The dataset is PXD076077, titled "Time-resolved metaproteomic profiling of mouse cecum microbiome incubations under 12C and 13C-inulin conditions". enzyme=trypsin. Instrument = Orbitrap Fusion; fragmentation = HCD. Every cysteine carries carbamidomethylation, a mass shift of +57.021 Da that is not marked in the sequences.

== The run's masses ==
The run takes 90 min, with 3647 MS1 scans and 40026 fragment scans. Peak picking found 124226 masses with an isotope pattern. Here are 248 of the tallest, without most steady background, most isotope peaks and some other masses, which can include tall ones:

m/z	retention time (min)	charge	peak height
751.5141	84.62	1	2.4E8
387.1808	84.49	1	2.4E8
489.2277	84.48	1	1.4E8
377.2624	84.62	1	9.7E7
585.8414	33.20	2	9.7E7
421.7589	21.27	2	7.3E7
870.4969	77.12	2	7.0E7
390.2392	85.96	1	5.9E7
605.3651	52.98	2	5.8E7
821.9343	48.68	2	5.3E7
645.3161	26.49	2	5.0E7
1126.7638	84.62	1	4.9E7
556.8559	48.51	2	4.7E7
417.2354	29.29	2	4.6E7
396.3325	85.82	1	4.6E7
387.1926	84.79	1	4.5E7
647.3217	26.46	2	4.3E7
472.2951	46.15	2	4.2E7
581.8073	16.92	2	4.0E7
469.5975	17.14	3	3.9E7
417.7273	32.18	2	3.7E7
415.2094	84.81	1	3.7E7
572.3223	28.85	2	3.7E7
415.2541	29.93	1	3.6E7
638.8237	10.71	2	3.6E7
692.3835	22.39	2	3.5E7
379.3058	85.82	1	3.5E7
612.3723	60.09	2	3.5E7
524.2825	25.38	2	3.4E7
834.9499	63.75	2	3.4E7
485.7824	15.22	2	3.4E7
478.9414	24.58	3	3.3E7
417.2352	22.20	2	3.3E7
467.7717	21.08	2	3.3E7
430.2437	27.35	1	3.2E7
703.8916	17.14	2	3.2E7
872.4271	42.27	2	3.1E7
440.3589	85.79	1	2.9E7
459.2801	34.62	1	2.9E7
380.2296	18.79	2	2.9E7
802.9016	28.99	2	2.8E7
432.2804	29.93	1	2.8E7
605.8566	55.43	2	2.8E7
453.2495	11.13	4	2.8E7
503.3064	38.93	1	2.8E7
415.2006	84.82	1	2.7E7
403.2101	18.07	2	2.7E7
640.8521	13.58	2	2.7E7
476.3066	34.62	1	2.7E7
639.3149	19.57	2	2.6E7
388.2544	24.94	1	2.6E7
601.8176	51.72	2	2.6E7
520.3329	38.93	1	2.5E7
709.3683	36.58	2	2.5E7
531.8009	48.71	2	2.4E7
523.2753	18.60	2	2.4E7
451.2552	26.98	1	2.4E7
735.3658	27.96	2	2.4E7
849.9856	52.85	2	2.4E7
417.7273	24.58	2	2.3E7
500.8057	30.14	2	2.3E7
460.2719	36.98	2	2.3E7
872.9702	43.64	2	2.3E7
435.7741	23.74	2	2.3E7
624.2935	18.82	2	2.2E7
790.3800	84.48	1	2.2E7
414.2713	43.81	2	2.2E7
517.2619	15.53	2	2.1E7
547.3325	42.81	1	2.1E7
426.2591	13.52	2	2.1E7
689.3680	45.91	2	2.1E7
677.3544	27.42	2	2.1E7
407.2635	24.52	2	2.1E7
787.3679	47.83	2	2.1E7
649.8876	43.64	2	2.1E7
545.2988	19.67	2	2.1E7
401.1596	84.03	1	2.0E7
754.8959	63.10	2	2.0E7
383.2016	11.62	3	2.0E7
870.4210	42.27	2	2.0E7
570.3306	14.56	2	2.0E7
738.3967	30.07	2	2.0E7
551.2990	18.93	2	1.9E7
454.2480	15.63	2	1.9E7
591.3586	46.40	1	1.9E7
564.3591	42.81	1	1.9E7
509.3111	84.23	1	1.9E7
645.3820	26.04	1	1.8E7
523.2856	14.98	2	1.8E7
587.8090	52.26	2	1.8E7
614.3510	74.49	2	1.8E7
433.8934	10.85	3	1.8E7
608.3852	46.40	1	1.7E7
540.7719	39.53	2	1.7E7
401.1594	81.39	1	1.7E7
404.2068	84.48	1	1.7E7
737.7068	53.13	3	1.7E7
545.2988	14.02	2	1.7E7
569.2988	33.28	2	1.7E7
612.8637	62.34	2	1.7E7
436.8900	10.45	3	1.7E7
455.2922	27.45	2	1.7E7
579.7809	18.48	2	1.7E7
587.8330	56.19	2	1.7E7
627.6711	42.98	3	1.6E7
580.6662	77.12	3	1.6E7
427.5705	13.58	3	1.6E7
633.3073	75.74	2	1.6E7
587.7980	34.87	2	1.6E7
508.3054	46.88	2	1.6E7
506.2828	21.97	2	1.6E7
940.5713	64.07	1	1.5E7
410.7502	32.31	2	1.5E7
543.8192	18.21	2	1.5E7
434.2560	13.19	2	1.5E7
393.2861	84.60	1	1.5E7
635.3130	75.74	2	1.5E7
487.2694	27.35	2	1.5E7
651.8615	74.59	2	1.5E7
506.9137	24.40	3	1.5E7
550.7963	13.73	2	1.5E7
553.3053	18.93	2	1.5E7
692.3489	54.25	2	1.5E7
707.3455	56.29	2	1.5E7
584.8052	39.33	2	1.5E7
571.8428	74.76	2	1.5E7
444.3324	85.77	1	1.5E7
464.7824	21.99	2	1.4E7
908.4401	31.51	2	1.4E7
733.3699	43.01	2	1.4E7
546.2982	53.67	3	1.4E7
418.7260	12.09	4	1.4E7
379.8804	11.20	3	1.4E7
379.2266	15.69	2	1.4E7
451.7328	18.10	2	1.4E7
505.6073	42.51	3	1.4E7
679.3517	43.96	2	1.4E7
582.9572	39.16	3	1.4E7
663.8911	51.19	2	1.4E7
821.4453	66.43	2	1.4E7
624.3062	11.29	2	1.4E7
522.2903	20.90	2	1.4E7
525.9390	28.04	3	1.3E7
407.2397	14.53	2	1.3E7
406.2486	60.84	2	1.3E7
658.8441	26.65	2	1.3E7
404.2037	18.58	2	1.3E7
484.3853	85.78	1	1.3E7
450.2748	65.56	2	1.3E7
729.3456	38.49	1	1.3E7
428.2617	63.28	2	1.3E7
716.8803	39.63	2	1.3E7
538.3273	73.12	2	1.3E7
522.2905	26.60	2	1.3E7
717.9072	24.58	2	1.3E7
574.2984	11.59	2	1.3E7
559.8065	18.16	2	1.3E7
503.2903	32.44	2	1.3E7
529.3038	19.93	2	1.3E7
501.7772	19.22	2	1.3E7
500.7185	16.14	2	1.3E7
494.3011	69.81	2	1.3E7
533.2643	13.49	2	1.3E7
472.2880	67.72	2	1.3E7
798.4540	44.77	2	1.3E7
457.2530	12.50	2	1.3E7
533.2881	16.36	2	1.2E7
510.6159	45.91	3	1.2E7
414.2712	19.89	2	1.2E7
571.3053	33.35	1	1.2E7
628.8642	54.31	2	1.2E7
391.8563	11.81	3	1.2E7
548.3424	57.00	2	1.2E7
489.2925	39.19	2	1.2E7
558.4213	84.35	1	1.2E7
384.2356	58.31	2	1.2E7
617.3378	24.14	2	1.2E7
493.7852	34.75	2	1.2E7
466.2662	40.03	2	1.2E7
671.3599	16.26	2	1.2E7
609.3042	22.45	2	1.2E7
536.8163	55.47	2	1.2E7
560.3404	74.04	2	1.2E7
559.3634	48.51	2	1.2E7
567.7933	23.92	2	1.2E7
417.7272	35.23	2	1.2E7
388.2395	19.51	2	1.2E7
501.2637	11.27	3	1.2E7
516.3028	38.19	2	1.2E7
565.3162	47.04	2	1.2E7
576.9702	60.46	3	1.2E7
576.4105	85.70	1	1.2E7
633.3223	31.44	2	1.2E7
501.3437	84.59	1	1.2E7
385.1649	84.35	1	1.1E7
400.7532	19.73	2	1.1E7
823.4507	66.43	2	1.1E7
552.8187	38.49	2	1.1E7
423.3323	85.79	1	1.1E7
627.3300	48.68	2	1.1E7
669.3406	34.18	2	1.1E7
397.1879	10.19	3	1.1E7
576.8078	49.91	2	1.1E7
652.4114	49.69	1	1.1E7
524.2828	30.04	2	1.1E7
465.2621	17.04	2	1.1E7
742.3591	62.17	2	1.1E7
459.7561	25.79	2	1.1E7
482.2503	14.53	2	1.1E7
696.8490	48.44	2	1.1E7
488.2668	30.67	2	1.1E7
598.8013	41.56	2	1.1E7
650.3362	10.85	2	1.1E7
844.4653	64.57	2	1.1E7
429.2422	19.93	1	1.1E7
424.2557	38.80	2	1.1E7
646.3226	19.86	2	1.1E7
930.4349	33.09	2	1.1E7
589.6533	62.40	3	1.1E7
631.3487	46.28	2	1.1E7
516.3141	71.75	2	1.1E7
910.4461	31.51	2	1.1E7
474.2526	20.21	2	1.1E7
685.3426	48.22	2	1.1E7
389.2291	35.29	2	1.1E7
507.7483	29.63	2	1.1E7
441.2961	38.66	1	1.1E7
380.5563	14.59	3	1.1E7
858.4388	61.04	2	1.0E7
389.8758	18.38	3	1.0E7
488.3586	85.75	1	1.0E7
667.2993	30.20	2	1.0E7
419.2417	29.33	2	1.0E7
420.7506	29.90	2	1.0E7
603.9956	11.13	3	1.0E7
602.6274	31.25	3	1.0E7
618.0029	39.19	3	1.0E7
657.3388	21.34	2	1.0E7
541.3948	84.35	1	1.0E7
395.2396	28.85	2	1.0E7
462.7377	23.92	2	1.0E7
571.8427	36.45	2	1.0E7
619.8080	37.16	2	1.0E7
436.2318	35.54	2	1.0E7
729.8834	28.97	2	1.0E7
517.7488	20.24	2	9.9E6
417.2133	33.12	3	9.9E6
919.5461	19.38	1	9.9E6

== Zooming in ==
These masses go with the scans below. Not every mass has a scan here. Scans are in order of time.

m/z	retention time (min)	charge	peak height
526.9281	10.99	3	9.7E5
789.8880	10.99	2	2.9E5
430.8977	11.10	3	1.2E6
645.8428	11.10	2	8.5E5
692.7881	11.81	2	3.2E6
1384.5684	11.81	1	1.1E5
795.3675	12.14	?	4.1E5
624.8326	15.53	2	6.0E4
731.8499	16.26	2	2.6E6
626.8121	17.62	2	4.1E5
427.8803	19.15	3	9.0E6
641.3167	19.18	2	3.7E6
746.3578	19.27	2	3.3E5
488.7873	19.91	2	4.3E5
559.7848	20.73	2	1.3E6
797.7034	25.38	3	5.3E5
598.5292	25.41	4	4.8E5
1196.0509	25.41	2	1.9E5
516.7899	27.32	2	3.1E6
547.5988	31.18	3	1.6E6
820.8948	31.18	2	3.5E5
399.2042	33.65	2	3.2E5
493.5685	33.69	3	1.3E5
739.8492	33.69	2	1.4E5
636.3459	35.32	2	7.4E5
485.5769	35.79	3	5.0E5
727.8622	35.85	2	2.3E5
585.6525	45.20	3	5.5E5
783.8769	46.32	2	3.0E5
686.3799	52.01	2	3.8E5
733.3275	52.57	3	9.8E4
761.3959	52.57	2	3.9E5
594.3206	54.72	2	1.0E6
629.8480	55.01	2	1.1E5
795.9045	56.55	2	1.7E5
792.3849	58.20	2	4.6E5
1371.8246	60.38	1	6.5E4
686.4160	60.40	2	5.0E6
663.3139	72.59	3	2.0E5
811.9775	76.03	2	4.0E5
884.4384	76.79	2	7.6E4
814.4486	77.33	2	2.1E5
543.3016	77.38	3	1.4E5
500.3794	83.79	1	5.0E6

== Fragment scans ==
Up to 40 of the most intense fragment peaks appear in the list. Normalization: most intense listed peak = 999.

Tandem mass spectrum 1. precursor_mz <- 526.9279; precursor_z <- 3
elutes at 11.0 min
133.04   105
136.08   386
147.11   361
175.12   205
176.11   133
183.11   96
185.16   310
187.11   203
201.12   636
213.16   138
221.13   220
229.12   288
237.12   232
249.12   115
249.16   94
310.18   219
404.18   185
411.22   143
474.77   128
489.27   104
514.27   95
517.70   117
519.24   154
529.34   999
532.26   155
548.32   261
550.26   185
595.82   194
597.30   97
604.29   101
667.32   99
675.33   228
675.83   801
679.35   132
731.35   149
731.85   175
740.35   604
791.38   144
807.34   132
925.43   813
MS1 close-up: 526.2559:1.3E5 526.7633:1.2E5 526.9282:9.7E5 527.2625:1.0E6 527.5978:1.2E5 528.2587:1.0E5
Top hit: VECNQGRPQVTYK (secure, 99%)
Peak labels: {"y11(2+)": 675.83, "a2": 201.12, "y12(2+)": 740.35, "immonium Y": 136.08, "y1": 147.11, "b2": 229.12, "y2": 310.18, "y10(2+)": 595.82, "y12-17(2+)": 731.85, "y12-18(2+)": 731.35, "y3": 411.22, "y8(2+)": 474.77, "immonium C(cam)": 133.04, "y11-17(2+)": 667.32}

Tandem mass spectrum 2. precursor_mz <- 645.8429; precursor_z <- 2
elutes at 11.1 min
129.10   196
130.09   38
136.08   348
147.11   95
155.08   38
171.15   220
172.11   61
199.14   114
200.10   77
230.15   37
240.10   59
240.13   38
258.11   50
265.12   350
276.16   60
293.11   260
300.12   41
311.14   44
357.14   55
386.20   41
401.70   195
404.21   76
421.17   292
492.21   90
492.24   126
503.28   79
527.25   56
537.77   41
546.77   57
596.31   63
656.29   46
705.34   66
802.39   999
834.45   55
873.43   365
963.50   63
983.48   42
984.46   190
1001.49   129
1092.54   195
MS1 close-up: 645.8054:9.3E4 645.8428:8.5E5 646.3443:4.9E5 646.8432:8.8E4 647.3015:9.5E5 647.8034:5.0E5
Top hit: VVEESTKELEK (secure, 99%)
Peak labels: {"a2": 171.15, "y1-18": 129.10, "y9": 1092.54, "b2": 199.14, "y1": 147.11, "y10(2+)": 596.31, "y8": 963.50, "y2": 276.16, "y9(2+)": 546.77, "y7": 834.45, "y9-18(2+)": 537.77, "y1-17": 130.09}

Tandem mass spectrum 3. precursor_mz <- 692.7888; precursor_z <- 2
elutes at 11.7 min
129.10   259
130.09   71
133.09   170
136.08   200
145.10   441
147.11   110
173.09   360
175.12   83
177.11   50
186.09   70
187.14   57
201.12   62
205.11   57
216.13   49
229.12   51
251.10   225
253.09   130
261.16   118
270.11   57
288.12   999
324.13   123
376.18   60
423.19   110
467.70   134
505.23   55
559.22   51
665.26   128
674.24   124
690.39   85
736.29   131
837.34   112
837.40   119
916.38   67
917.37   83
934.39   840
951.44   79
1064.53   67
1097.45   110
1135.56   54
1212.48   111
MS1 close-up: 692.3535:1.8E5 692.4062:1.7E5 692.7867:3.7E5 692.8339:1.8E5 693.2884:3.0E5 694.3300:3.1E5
Top hit: TADYPTACEDNK (secure, 99%)
Peak labels: {"b3": 288.12, "y8": 934.39, "a2": 145.10, "b2": 173.09, "y1-18": 129.10, "immonium Y": 136.08, "y8(2+)": 467.70, "y6": 736.29, "y5": 665.26, "internal PTACED": 674.24, "y2": 261.16, "y7": 837.34, "y10": 1212.48, "y1": 147.11, "y9": 1097.45, "y8-17": 917.37, "y1-17": 130.09, "y8-18": 916.38, "y3": 376.18, "b3-18": 270.11, "y4": 505.23, "internal PTACE": 559.22}

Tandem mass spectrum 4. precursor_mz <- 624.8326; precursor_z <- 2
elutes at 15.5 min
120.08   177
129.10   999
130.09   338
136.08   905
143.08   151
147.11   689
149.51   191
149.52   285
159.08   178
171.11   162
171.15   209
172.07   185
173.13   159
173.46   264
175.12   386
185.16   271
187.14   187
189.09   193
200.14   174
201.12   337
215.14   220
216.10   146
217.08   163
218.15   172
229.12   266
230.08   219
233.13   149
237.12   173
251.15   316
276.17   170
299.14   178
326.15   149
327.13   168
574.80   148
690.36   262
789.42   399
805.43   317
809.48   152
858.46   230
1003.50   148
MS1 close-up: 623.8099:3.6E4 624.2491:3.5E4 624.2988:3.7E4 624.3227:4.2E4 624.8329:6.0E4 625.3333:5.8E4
Top hit: STGTIVGHYSVK (probable, 90%)
Peak labels: {"y1-18": 129.10, "immonium Y": 136.08, "y1": 147.11, "y7": 789.42, "y1-17": 130.09, "y6": 690.36, "b2": 189.09}

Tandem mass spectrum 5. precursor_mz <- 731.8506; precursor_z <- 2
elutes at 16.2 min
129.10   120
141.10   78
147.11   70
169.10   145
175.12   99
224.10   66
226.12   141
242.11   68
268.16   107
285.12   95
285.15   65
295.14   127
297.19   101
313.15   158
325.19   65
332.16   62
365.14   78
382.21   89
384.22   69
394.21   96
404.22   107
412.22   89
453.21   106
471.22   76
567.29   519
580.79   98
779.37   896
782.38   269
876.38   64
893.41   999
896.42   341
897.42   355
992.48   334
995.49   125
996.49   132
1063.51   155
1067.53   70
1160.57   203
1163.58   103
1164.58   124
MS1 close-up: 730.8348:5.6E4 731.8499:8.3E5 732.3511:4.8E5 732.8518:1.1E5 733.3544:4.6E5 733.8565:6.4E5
Top hit: ASSGPAVNPDYGATR (secure, 99%)
Peak labels: {"y8": 893.41, "y7": 779.37, "y5": 567.29, "y9": 992.48, "y11": 1160.57, "internal SGPA": 313.15, "y10": 1063.51, "internal PA": 169.10, "internal GPA": 226.12, "y4": 404.22, "internal PAV": 268.16, "b6-18": 453.21, "y1": 175.12, "y11(2+)": 580.79, "b4-18": 285.12, "internal PAVN": 382.21, "internal PA-28": 141.10, "b6": 471.22, "internal SGP": 242.11, "internal SGP-18": 224.10, "internal GPAV": 325.19, "internal AVN": 285.15, "y8-17": 876.38}

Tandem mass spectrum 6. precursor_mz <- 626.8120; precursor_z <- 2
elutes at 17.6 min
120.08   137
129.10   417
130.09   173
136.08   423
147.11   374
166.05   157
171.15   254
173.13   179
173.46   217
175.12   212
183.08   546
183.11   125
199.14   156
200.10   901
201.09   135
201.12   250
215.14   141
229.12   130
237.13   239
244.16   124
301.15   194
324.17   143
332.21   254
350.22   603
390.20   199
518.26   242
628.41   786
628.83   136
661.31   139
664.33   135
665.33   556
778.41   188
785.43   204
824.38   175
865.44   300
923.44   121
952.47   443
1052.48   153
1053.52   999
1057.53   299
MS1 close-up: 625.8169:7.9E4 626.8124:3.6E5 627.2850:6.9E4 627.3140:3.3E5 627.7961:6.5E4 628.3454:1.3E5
Top hit: AQTSSIFQNEK (secure, 99%)
Peak labels: {"y9": 1053.52, "b2": 200.10, "y5": 665.33, "b2-17": 183.08, "y8": 952.47, "y1-18": 129.10, "y1": 147.11, "y7": 865.44, "internal SI": 201.12, "y4": 518.26, "y3": 390.20, "b3": 301.15, "y6": 778.41, "internal SI-28": 173.13, "y1-17": 130.09, "immonium F": 120.08, "internal SI-18": 183.11}

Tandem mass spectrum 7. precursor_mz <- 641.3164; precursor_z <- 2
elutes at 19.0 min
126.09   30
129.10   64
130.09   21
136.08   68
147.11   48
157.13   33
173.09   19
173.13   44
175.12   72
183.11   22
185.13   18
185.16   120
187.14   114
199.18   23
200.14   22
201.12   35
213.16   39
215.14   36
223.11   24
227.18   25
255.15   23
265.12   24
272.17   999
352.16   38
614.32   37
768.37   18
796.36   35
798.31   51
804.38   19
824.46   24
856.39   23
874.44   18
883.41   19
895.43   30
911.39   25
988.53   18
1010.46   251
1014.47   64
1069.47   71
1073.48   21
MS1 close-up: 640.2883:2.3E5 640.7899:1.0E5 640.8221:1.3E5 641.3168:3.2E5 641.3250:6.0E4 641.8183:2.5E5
Top hit: VIGEMEHVDPR (secure, 99%)
Peak labels: {"y2": 272.17, "b9": 1010.46, "a2": 185.16, "y1": 175.12, "y9": 1069.47, "b2": 213.16, "internal HVD": 352.16, "b7": 796.36, "b8": 895.43, "y2-17": 255.15, "y7": 883.41, "a7": 768.37}

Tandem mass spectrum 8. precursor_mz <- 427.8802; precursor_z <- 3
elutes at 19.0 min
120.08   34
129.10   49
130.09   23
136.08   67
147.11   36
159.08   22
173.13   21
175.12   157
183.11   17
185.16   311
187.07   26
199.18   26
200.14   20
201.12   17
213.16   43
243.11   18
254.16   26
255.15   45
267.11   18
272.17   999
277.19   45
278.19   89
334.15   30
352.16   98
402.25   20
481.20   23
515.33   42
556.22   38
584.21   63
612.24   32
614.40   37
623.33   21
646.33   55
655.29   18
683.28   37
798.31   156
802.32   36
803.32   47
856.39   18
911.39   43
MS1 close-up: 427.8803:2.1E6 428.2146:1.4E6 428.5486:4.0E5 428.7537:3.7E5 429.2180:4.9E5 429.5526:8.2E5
The same neutral mass as scan 7, in a different charge state and at about the same time. The peaks in common include scan 7's b2, y1 and y2.
Top hit: VIGEMEHVDPR (favoured, 65%)
Peak labels: {"y2": 272.17, "a2": 185.16, "y1": 175.12, "internal HVD": 352.16, "y2-17": 255.15, "b2": 213.16, "internal GE": 187.07, "y2-18": 254.16, "internal EHVD": 481.20, "internal GE-28": 159.08, "y5": 623.33, "internal EH": 267.11}

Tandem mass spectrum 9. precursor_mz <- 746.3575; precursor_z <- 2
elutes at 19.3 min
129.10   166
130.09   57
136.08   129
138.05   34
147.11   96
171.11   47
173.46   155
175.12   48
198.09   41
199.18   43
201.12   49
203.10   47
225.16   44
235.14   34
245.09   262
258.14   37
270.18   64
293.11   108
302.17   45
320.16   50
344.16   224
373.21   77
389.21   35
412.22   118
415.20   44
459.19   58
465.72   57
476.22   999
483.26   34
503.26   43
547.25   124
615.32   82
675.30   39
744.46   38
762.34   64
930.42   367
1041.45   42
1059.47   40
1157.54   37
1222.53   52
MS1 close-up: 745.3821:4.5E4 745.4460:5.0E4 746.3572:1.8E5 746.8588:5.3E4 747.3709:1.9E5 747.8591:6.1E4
Top hit: IGVYEPASGDNGAGGK (secure, 99%)
Peak labels: {"y11": 930.42, "y1-18": 129.10, "immonium Y": 136.08, "y1": 147.11, "y9": 762.34, "b3": 270.18, "y11(2+)": 465.72, "y1-17": 130.09, "y13": 1222.53, "internal GVY": 320.16, "b2": 171.11, "y6": 503.26, "y12-18": 1041.45, "y12": 1059.47, "y8": 675.30, "y5": 389.21}

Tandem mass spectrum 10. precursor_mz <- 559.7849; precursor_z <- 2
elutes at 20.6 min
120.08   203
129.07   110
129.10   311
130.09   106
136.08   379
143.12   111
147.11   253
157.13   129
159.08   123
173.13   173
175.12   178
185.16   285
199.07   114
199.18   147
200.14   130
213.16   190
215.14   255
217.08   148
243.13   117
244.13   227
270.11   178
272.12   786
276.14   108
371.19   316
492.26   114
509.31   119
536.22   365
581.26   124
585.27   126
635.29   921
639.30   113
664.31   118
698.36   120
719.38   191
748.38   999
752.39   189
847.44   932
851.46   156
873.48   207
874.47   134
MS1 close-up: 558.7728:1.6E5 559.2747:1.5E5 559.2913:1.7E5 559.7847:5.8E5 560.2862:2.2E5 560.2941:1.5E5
Top hit: DGVVIVNCSR (secure, 99%)
Peak labels: {"y6": 748.38, "y7": 847.44, "y5": 635.29, "b3": 272.12, "y4": 536.22, "b4": 371.19, "internal VI-28": 185.16, "a3": 244.13, "internal VI": 213.16, "y1": 175.12}

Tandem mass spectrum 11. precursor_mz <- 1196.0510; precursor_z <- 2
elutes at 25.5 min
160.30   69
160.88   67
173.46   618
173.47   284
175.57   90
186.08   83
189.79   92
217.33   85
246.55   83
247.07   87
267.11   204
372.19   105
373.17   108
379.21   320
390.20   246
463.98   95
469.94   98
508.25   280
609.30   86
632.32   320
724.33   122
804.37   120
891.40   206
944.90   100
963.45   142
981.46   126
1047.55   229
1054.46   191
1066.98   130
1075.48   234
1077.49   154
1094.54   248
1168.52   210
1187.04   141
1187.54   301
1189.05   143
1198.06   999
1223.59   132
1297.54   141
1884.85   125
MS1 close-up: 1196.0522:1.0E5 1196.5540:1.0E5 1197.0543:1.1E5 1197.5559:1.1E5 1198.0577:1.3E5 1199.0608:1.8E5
Top hit: IQHETDKEIENYSGDELQDK (secure, 99%)
Peak labels: {"y5": 632.32, "b3": 379.21, "p-17(2+)": 1187.54, "b4": 508.25, "b9": 1094.54, "y3": 390.20, "y18(2+)": 1075.48, "y10": 1168.52, "y8": 891.40, "internal HE": 267.11, "y9": 1054.46, "b8-18": 963.45, "p-18(2+)": 1187.04, "y11": 1297.54, "b10": 1223.59, "y18-17(2+)": 1066.98, "b8": 981.46, "b6": 724.33, "y7": 804.37, "y3-17": 373.17, "y3-18": 372.19, "b16(2+)": 944.90, "b5": 609.30}

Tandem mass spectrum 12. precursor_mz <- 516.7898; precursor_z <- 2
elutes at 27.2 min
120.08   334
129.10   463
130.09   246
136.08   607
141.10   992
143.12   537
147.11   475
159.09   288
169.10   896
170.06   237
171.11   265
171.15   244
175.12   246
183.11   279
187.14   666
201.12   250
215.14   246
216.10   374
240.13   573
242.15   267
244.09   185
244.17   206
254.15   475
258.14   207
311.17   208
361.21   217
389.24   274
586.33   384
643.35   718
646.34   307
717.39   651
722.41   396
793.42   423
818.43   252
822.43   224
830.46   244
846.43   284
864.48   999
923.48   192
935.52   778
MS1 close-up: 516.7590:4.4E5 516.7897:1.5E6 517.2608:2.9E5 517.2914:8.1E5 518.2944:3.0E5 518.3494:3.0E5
Top hit: PAAAGYLLEK (secure, 99%)
Peak labels: {"y8": 864.48, "a2": 141.10, "b2": 169.10, "y9": 935.52, "immonium Y": 136.08, "b3": 240.13, "y1": 147.11, "y1-18": 129.10, "y6": 722.41, "y3": 389.24, "y1-17": 130.09, "b4": 311.17, "y2-18": 258.14}

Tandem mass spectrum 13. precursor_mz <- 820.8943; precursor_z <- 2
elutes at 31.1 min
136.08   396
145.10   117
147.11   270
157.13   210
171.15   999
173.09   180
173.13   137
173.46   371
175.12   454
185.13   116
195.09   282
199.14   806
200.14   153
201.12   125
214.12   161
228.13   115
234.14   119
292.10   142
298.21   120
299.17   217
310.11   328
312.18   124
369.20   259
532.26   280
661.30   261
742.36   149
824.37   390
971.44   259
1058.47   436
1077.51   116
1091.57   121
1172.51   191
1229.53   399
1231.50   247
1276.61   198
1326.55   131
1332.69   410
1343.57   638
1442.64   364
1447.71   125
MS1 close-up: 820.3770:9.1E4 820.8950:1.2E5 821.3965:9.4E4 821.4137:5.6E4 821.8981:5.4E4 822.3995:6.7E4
Top hit: VVVNGNSFYEYGHR (secure, 99%)
Peak labels: {"a2": 171.15, "b2": 199.14, "y11": 1343.57, "y1": 175.12, "y8": 1058.47, "y10": 1229.53, "immonium Y": 136.08, "y6": 824.37, "y12": 1442.64, "internal GH": 195.09, "y4": 532.26, "y5": 661.30, "y3": 369.20, "y7": 971.44, "y9": 1172.51, "internal VN": 214.12, "y11-17": 1326.55, "y2": 312.18, "b3": 298.21}

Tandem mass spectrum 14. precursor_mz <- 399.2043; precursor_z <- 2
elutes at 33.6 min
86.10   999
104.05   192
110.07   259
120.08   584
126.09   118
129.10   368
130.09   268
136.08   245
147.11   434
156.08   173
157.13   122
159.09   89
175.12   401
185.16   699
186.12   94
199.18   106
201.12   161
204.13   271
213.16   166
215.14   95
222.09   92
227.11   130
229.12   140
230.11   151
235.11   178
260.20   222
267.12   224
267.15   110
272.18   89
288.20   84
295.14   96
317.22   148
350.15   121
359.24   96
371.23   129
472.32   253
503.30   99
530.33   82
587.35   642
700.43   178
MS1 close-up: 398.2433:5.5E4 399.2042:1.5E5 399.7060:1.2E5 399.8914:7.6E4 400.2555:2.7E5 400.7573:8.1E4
Top hit: not identified

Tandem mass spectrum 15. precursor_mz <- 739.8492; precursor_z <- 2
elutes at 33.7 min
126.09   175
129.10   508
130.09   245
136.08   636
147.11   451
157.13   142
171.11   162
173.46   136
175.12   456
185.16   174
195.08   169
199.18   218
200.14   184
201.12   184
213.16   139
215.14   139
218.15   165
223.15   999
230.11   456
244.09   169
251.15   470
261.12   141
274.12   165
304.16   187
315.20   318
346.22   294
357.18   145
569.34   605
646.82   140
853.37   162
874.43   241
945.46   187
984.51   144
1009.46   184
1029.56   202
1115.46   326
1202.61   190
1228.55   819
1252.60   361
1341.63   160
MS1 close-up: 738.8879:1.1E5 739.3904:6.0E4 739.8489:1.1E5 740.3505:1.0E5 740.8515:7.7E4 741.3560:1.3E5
Top hit: HILFDQYEEER (secure, 99%)
Peak labels: {"a2": 223.15, "y9": 1228.55, "immonium Y": 136.08, "b2": 251.15, "y1": 175.12, "y8": 1115.46, "b3-18": 346.22, "y2": 304.16, "y6": 853.37, "y10": 1341.63}

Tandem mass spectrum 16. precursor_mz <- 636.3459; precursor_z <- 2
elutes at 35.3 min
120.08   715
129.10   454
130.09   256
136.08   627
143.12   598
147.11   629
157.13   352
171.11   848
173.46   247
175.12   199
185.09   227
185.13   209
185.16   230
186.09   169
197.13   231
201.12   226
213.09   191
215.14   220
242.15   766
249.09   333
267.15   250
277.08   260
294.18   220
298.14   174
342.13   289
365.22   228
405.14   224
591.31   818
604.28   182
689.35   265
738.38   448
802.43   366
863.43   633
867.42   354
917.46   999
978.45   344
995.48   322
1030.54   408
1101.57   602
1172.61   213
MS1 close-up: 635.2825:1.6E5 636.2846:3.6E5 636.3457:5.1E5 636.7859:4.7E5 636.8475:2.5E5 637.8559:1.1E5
Top hit: VAALDLNEEAVK (secure, 99%)
Peak labels: {"y8": 917.46, "b2": 171.11, "b3": 242.15, "y1": 147.11, "y10": 1101.57, "a2": 143.12, "y1-18": 129.10, "y9": 1030.54, "y7": 802.43, "y6": 689.35, "y1-17": 130.09, "y11": 1172.61}
Another precursor seems to contribute: M(+15.99)EQEFPEAFK/2 at m/z 636.28, with b2 277.08, y2 294.18, y3 365.22, b3 405.14, y5 591.31, y6 738.38, y7 867.42, y8 995.48

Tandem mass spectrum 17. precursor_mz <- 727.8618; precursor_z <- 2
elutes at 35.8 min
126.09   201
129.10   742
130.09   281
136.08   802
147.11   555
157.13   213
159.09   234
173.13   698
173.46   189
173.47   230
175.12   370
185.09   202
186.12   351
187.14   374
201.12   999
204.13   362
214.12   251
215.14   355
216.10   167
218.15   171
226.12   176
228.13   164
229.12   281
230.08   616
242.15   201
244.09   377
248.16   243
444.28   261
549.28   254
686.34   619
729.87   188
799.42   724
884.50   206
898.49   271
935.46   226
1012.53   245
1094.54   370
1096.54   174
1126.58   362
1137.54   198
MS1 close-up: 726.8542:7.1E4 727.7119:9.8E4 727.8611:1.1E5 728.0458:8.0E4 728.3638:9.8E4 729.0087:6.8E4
Top hit: DNVNNVIHCITR (secure, 99%)
Peak labels: {"y6": 799.42, "y5": 686.34, "b2": 230.08, "y1": 175.12, "y9": 1126.58, "y7": 898.49, "y4": 549.28, "y8": 1012.53}

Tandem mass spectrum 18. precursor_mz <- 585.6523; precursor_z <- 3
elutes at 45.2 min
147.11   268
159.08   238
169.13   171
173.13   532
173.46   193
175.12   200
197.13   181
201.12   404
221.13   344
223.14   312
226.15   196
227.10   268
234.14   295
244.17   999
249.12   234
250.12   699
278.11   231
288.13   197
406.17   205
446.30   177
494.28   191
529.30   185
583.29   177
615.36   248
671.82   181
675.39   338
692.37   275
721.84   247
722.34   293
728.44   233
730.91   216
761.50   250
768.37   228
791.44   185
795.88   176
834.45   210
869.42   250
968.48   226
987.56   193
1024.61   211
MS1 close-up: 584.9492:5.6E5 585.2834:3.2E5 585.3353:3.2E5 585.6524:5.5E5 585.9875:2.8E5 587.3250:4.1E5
Top hit: NYQPEVTVQHILVSK (probable, 90%)
Peak labels: {"a2": 250.12, "y12(2+)": 675.39, "y2": 234.14, "y1": 147.11, "b2": 278.11, "y13-17(2+)": 730.91, "y9": 1024.61, "b3": 406.17, "y4": 446.30}

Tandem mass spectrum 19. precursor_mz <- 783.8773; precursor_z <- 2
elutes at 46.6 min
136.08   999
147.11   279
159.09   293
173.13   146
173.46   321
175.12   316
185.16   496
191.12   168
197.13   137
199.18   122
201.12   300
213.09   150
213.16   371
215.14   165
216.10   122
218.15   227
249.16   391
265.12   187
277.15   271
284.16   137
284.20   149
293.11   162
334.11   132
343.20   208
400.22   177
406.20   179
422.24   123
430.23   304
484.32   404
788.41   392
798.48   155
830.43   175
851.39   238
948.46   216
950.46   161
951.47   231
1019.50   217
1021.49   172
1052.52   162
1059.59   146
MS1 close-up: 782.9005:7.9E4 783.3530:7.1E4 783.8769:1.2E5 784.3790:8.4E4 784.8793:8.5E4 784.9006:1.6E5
Top hit: VLADM(+15.99)AVNDAEGFAK (secure, 99%)
Peak labels: {"a2": 185.16, "b2": 213.16, "y2-17": 201.12, "y1": 147.11, "y8": 851.39, "y2": 218.15, "y10": 1021.49, "y9": 950.46, "b3": 284.20, "internal ADM(+15.99)": 334.11, "y4": 422.24}

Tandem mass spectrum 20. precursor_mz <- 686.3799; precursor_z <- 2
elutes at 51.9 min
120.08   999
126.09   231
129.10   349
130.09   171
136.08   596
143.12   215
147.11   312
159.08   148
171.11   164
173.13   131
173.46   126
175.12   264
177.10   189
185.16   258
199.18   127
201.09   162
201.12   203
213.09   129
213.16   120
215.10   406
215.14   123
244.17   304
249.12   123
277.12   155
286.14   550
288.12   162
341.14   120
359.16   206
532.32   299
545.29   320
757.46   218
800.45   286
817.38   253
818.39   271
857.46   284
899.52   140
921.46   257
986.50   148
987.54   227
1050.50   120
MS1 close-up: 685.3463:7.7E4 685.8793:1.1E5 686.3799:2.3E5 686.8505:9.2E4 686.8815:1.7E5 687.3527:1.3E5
Top hit: VDAVETPIGFVPK (secure, 99%)
Peak labels: {"immonium F": 120.08, "b3": 286.14, "b2": 215.10, "y1-18": 129.10, "y1": 147.11, "y2": 244.17, "y9": 987.54, "y7": 757.46, "y1-17": 130.09}

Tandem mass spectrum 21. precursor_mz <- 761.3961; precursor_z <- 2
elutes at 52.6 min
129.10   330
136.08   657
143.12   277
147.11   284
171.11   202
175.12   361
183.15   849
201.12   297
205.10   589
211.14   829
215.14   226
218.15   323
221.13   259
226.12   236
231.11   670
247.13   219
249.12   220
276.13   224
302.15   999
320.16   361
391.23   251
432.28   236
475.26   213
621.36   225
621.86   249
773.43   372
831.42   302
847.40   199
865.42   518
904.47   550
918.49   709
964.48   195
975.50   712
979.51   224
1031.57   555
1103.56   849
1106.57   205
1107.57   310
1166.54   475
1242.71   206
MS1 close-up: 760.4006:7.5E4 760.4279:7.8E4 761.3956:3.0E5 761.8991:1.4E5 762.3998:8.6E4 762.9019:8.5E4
Top hit: FTAVQAMNAIQATR (secure, 99%)
Peak labels: {"b3-18": 302.15, "y10": 1103.56, "y9": 975.50, "b2-18": 231.11, "y8": 904.47, "y7": 773.43, "b3": 320.16, "y1": 175.12, "a2": 221.13, "b2": 249.12, "y4": 475.26}

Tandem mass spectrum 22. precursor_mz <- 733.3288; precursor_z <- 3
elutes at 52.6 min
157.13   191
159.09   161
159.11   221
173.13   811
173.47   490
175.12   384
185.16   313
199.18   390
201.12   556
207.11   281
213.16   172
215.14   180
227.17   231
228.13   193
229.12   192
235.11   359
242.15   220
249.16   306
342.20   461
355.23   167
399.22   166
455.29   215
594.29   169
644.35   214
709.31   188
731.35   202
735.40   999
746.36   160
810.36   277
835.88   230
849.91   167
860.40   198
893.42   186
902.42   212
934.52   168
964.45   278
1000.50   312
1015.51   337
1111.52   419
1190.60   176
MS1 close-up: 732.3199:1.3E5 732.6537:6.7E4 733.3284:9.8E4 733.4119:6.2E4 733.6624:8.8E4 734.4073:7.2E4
Top hit: FCEHYYPDLIEHLSSCK (uncertain, 60%)
Peak labels: {"y6": 731.35, "y7": 860.40, "y5": 594.29}

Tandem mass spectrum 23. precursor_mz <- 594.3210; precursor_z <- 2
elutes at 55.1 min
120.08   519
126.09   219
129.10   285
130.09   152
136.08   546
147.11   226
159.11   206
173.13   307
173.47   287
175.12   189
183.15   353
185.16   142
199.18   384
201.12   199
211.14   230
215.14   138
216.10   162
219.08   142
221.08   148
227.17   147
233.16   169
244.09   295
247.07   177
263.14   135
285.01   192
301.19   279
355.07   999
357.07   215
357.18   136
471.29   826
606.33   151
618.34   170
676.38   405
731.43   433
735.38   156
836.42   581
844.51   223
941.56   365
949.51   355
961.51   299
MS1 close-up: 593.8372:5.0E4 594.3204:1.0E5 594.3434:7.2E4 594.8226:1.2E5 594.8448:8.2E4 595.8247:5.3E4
Top hit: MDPLIQELTK (secure, 99%)
Peak labels: {"y8(2+)": 471.29, "y6": 731.43, "y8": 941.56, "y1-18": 129.10, "y1": 147.11, "y7": 844.51, "b2": 247.07, "y5": 618.34, "y1-17": 130.09, "a2": 219.08}

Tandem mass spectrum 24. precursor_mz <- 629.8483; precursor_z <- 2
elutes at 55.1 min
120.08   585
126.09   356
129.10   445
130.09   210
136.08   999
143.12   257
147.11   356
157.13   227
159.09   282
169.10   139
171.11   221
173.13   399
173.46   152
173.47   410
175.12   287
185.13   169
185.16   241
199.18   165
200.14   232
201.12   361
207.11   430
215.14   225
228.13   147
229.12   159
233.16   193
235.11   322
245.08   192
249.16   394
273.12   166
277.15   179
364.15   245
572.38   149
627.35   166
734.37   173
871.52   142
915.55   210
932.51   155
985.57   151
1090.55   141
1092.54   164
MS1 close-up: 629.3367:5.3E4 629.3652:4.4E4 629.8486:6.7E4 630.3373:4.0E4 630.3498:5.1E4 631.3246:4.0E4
Top hit: EDVTEIVLNVK (probable, 90%)
Peak labels: {"y1-18": 129.10, "y1": 147.11, "y1-17": 130.09, "y8": 915.55, "b2": 245.08, "y5": 572.38}

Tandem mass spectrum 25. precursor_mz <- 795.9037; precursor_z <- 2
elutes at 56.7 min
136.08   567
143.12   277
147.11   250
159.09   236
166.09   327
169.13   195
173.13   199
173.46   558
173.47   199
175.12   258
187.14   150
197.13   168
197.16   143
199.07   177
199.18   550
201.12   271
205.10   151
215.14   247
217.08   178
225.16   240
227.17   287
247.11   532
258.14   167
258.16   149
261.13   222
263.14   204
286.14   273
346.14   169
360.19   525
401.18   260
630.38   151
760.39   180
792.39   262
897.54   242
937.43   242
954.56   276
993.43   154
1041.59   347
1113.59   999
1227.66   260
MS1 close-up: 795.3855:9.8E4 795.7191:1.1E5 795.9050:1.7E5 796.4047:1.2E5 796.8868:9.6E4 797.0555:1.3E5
Top hit: DTFGESGPAVQLLEK (secure, 99%)
Peak labels: {"y10": 1041.59, "y9": 954.56, "y12": 1227.66, "y1": 147.11, "y8": 897.54, "b2": 217.08, "b2-18": 199.07, "b3-18": 346.14, "y2-18": 258.14, "y5": 630.38}

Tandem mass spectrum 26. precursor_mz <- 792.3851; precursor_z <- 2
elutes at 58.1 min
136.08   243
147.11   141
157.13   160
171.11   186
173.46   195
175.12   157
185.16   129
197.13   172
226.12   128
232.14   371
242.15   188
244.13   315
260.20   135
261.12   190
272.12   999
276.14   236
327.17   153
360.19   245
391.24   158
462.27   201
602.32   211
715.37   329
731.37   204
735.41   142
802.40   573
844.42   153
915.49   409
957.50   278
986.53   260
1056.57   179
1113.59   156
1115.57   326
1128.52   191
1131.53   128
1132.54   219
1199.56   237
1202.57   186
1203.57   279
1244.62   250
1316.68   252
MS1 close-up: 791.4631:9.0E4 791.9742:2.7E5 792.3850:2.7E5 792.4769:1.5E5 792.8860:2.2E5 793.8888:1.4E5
Top hit: DGVIADYDTTAAMLK (secure, 99%)
Peak labels: {"b3": 272.12, "a3": 244.13, "immonium Y": 136.08, "y11": 1199.56, "y4": 462.27, "y10": 1128.52, "y3": 391.24, "y7": 735.41, "y1": 147.11, "y2": 260.20}

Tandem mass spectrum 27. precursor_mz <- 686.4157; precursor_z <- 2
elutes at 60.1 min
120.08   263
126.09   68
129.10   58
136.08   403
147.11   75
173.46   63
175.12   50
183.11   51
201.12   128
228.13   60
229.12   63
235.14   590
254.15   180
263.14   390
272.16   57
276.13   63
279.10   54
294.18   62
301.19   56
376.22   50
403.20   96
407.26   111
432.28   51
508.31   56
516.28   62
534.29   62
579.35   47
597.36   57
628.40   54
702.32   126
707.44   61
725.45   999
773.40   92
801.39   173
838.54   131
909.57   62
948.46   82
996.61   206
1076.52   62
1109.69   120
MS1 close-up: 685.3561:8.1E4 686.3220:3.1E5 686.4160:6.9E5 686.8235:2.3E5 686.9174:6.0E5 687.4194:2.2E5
Top hit: YVISAIPPVLTAK (secure, 99%)
Peak labels: {"y7": 725.45, "a2": 235.14, "immonium Y": 136.08, "b2": 263.14, "y10": 996.61, "internal ISA-18": 254.15, "y8": 838.54, "y2-17": 201.12, "y11": 1109.69, "internal IPPV": 407.26, "y1": 147.11, "b5-18": 516.28, "b5": 534.29, "internal PPV": 294.18, "y9": 909.57, "y7-18": 707.44, "y1-18": 129.10, "internal ISA": 272.16, "internal PPVLT": 508.31, "y3-18": 301.19, "y6": 628.40, "y4": 432.28, "b3": 376.22, "internal PPVLTA": 579.35}

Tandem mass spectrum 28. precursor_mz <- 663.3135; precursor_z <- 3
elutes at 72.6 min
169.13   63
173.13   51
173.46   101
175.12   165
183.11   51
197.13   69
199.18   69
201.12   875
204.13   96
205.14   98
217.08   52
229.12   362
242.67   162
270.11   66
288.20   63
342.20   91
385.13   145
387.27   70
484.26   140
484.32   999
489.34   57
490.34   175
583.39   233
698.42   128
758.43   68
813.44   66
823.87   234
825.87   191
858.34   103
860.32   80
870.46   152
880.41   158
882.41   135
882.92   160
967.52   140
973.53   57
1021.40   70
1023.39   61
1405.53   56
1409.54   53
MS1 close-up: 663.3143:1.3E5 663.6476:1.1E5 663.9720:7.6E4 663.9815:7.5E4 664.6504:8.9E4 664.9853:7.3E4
Top hit: DLLSEYDYPGDDVPVIR + a sodium ion in place of a proton (+21.982 Da) (site open) (probable, 90%)
Peak labels: {"y4": 484.32, "a2": 201.12, "b2": 229.12, "y14(2+)": 823.87, "y5": 583.39, "y1": 175.12, "y4(2+)": 242.67, "y15(2+)": 880.41, "y8": 870.46, "internal PGDD": 385.13, "y9(2+)": 484.26, "y9": 967.52, "y6": 698.42, "b7": 858.34, "b3": 342.20, "b8": 1021.40, "y3": 387.27, "internal VP": 197.13, "y7": 813.44, "internal PGD": 270.11, "internal VP-28": 169.13, "y2": 288.20, "b12": 1405.53, "internal SE": 217.08}

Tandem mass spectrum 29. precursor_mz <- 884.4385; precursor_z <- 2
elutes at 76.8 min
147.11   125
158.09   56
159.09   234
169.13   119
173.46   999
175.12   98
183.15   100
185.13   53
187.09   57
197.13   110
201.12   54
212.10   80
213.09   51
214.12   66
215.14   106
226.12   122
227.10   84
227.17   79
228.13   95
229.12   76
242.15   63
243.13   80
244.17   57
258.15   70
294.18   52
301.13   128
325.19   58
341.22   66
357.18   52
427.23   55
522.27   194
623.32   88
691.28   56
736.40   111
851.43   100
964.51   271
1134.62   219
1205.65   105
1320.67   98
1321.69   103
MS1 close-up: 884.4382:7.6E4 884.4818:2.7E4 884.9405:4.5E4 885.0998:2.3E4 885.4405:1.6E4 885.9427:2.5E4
Top hit: GGWFDAGILDLTPSYR (secure, 99%)
Peak labels: {"y8": 964.51, "immonium W": 159.09, "y10": 1134.62, "y4": 522.27, "b3": 301.13, "y6": 736.40, "y11": 1205.65, "y7": 851.43, "y1": 175.12, "y12": 1320.67, "y5": 623.32, "internal AGI": 242.15, "b7": 691.28, "y1-17": 158.09, "internal DAGI": 357.18}

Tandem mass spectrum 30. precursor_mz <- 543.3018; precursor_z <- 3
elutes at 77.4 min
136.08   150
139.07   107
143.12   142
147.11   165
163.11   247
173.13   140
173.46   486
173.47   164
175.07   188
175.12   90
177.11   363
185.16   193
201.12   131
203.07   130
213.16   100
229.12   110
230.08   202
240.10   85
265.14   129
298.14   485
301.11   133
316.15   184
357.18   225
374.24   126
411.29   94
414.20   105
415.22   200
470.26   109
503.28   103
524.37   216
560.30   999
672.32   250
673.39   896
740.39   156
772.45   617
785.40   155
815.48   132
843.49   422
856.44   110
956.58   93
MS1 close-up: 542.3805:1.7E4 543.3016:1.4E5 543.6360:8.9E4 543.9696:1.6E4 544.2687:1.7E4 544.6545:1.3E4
Top hit: DSLVEQIAVIGENLK (secure, 99%)
Peak labels: {"y5": 560.30, "y6": 673.39, "y7": 772.45, "b3-18": 298.14, "y8": 843.49, "b6": 672.32, "internal VEQ": 357.18, "b4": 415.22, "internal LV-28": 185.16, "a2": 175.07, "b3": 316.15, "y1": 147.11, "b7": 785.40, "internal SL-28": 173.13, "internal GEN": 301.11, "internal SL": 201.12, "b2": 203.07, "y3": 374.24, "b8": 856.44, "internal VE": 229.12, "internal LVEQ": 470.26, "internal IGEN": 414.20, "y4": 503.28, "internal LV": 213.16, "y9": 956.58}

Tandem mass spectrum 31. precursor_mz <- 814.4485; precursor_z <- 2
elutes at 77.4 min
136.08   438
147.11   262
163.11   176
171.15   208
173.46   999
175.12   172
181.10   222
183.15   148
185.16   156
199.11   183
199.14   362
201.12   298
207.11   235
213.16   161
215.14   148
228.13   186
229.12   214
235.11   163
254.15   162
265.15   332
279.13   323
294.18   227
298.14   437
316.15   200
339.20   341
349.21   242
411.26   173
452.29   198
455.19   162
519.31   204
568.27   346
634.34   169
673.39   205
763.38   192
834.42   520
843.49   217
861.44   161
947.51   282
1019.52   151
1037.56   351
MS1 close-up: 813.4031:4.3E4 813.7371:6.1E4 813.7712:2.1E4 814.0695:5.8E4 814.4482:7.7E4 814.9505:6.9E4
Same neutral mass as scan 30, at another charge and at about the same time. Shared peaks include scan 30's b3, y1, y6 and y8.
Top hit: DSLVEQIAVIGENLK (probable, 90%)
Peak labels: {"b3-18": 298.14, "y1": 147.11, "y8": 843.49, "y6": 673.39, "b3": 316.15}

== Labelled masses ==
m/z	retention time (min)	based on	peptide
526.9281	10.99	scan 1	VECNQGRPQVTYK
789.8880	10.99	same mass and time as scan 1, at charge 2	VECNQGRPQVTYK
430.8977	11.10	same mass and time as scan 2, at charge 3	VVEESTKELEK
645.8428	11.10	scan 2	VVEESTKELEK
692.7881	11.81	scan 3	TADYPTACEDNK
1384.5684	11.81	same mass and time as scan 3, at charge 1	TADYPTACEDNK
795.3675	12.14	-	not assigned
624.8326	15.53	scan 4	STGTIVGHYSVK
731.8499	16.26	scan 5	ASSGPAVNPDYGATR
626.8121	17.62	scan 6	AQTSSIFQNEK
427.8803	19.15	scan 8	VIGEMEHVDPR (uncertain)
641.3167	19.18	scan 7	VIGEMEHVDPR
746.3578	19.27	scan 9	IGVYEPASGDNGAGGK
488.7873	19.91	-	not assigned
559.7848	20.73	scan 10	DGVVIVNCSR
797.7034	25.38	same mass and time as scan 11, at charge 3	IQHETDKEIENYSGDELQDK
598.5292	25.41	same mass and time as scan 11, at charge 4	IQHETDKEIENYSGDELQDK
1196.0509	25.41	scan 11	IQHETDKEIENYSGDELQDK
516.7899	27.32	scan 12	PAAAGYLLEK
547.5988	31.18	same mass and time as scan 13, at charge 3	VVVNGNSFYEYGHR
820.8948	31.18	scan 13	VVVNGNSFYEYGHR
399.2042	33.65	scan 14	not assigned
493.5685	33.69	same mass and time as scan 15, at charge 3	HILFDQYEEER
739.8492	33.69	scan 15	HILFDQYEEER
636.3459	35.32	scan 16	VAALDLNEEAVK
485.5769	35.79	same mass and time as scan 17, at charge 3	DNVNNVIHCITR
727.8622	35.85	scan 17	DNVNNVIHCITR
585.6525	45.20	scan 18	NYQPEVTVQHILVSK
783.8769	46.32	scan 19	VLADM(+15.99)AVNDAEGFAK
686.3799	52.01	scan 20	VDAVETPIGFVPK
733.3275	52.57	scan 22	FCEHYYPDLIEHLSSCK (uncertain)
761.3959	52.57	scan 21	FTAVQAMNAIQATR
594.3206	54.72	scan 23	MDPLIQELTK
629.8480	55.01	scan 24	EDVTEIVLNVK
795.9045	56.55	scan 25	DTFGESGPAVQLLEK
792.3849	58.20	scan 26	DGVIADYDTTAAMLK
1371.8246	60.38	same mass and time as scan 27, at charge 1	YVISAIPPVLTAK
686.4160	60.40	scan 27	YVISAIPPVLTAK
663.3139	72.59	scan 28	DLLSEYDYPGDDVPVIR + a sodium ion in place of a proton (+21.982 Da) (site open)
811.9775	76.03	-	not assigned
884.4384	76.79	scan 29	GGWFDAGILDLTPSYR
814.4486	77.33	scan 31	DSLVEQIAVIGENLK
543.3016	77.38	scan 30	DSLVEQIAVIGENLK
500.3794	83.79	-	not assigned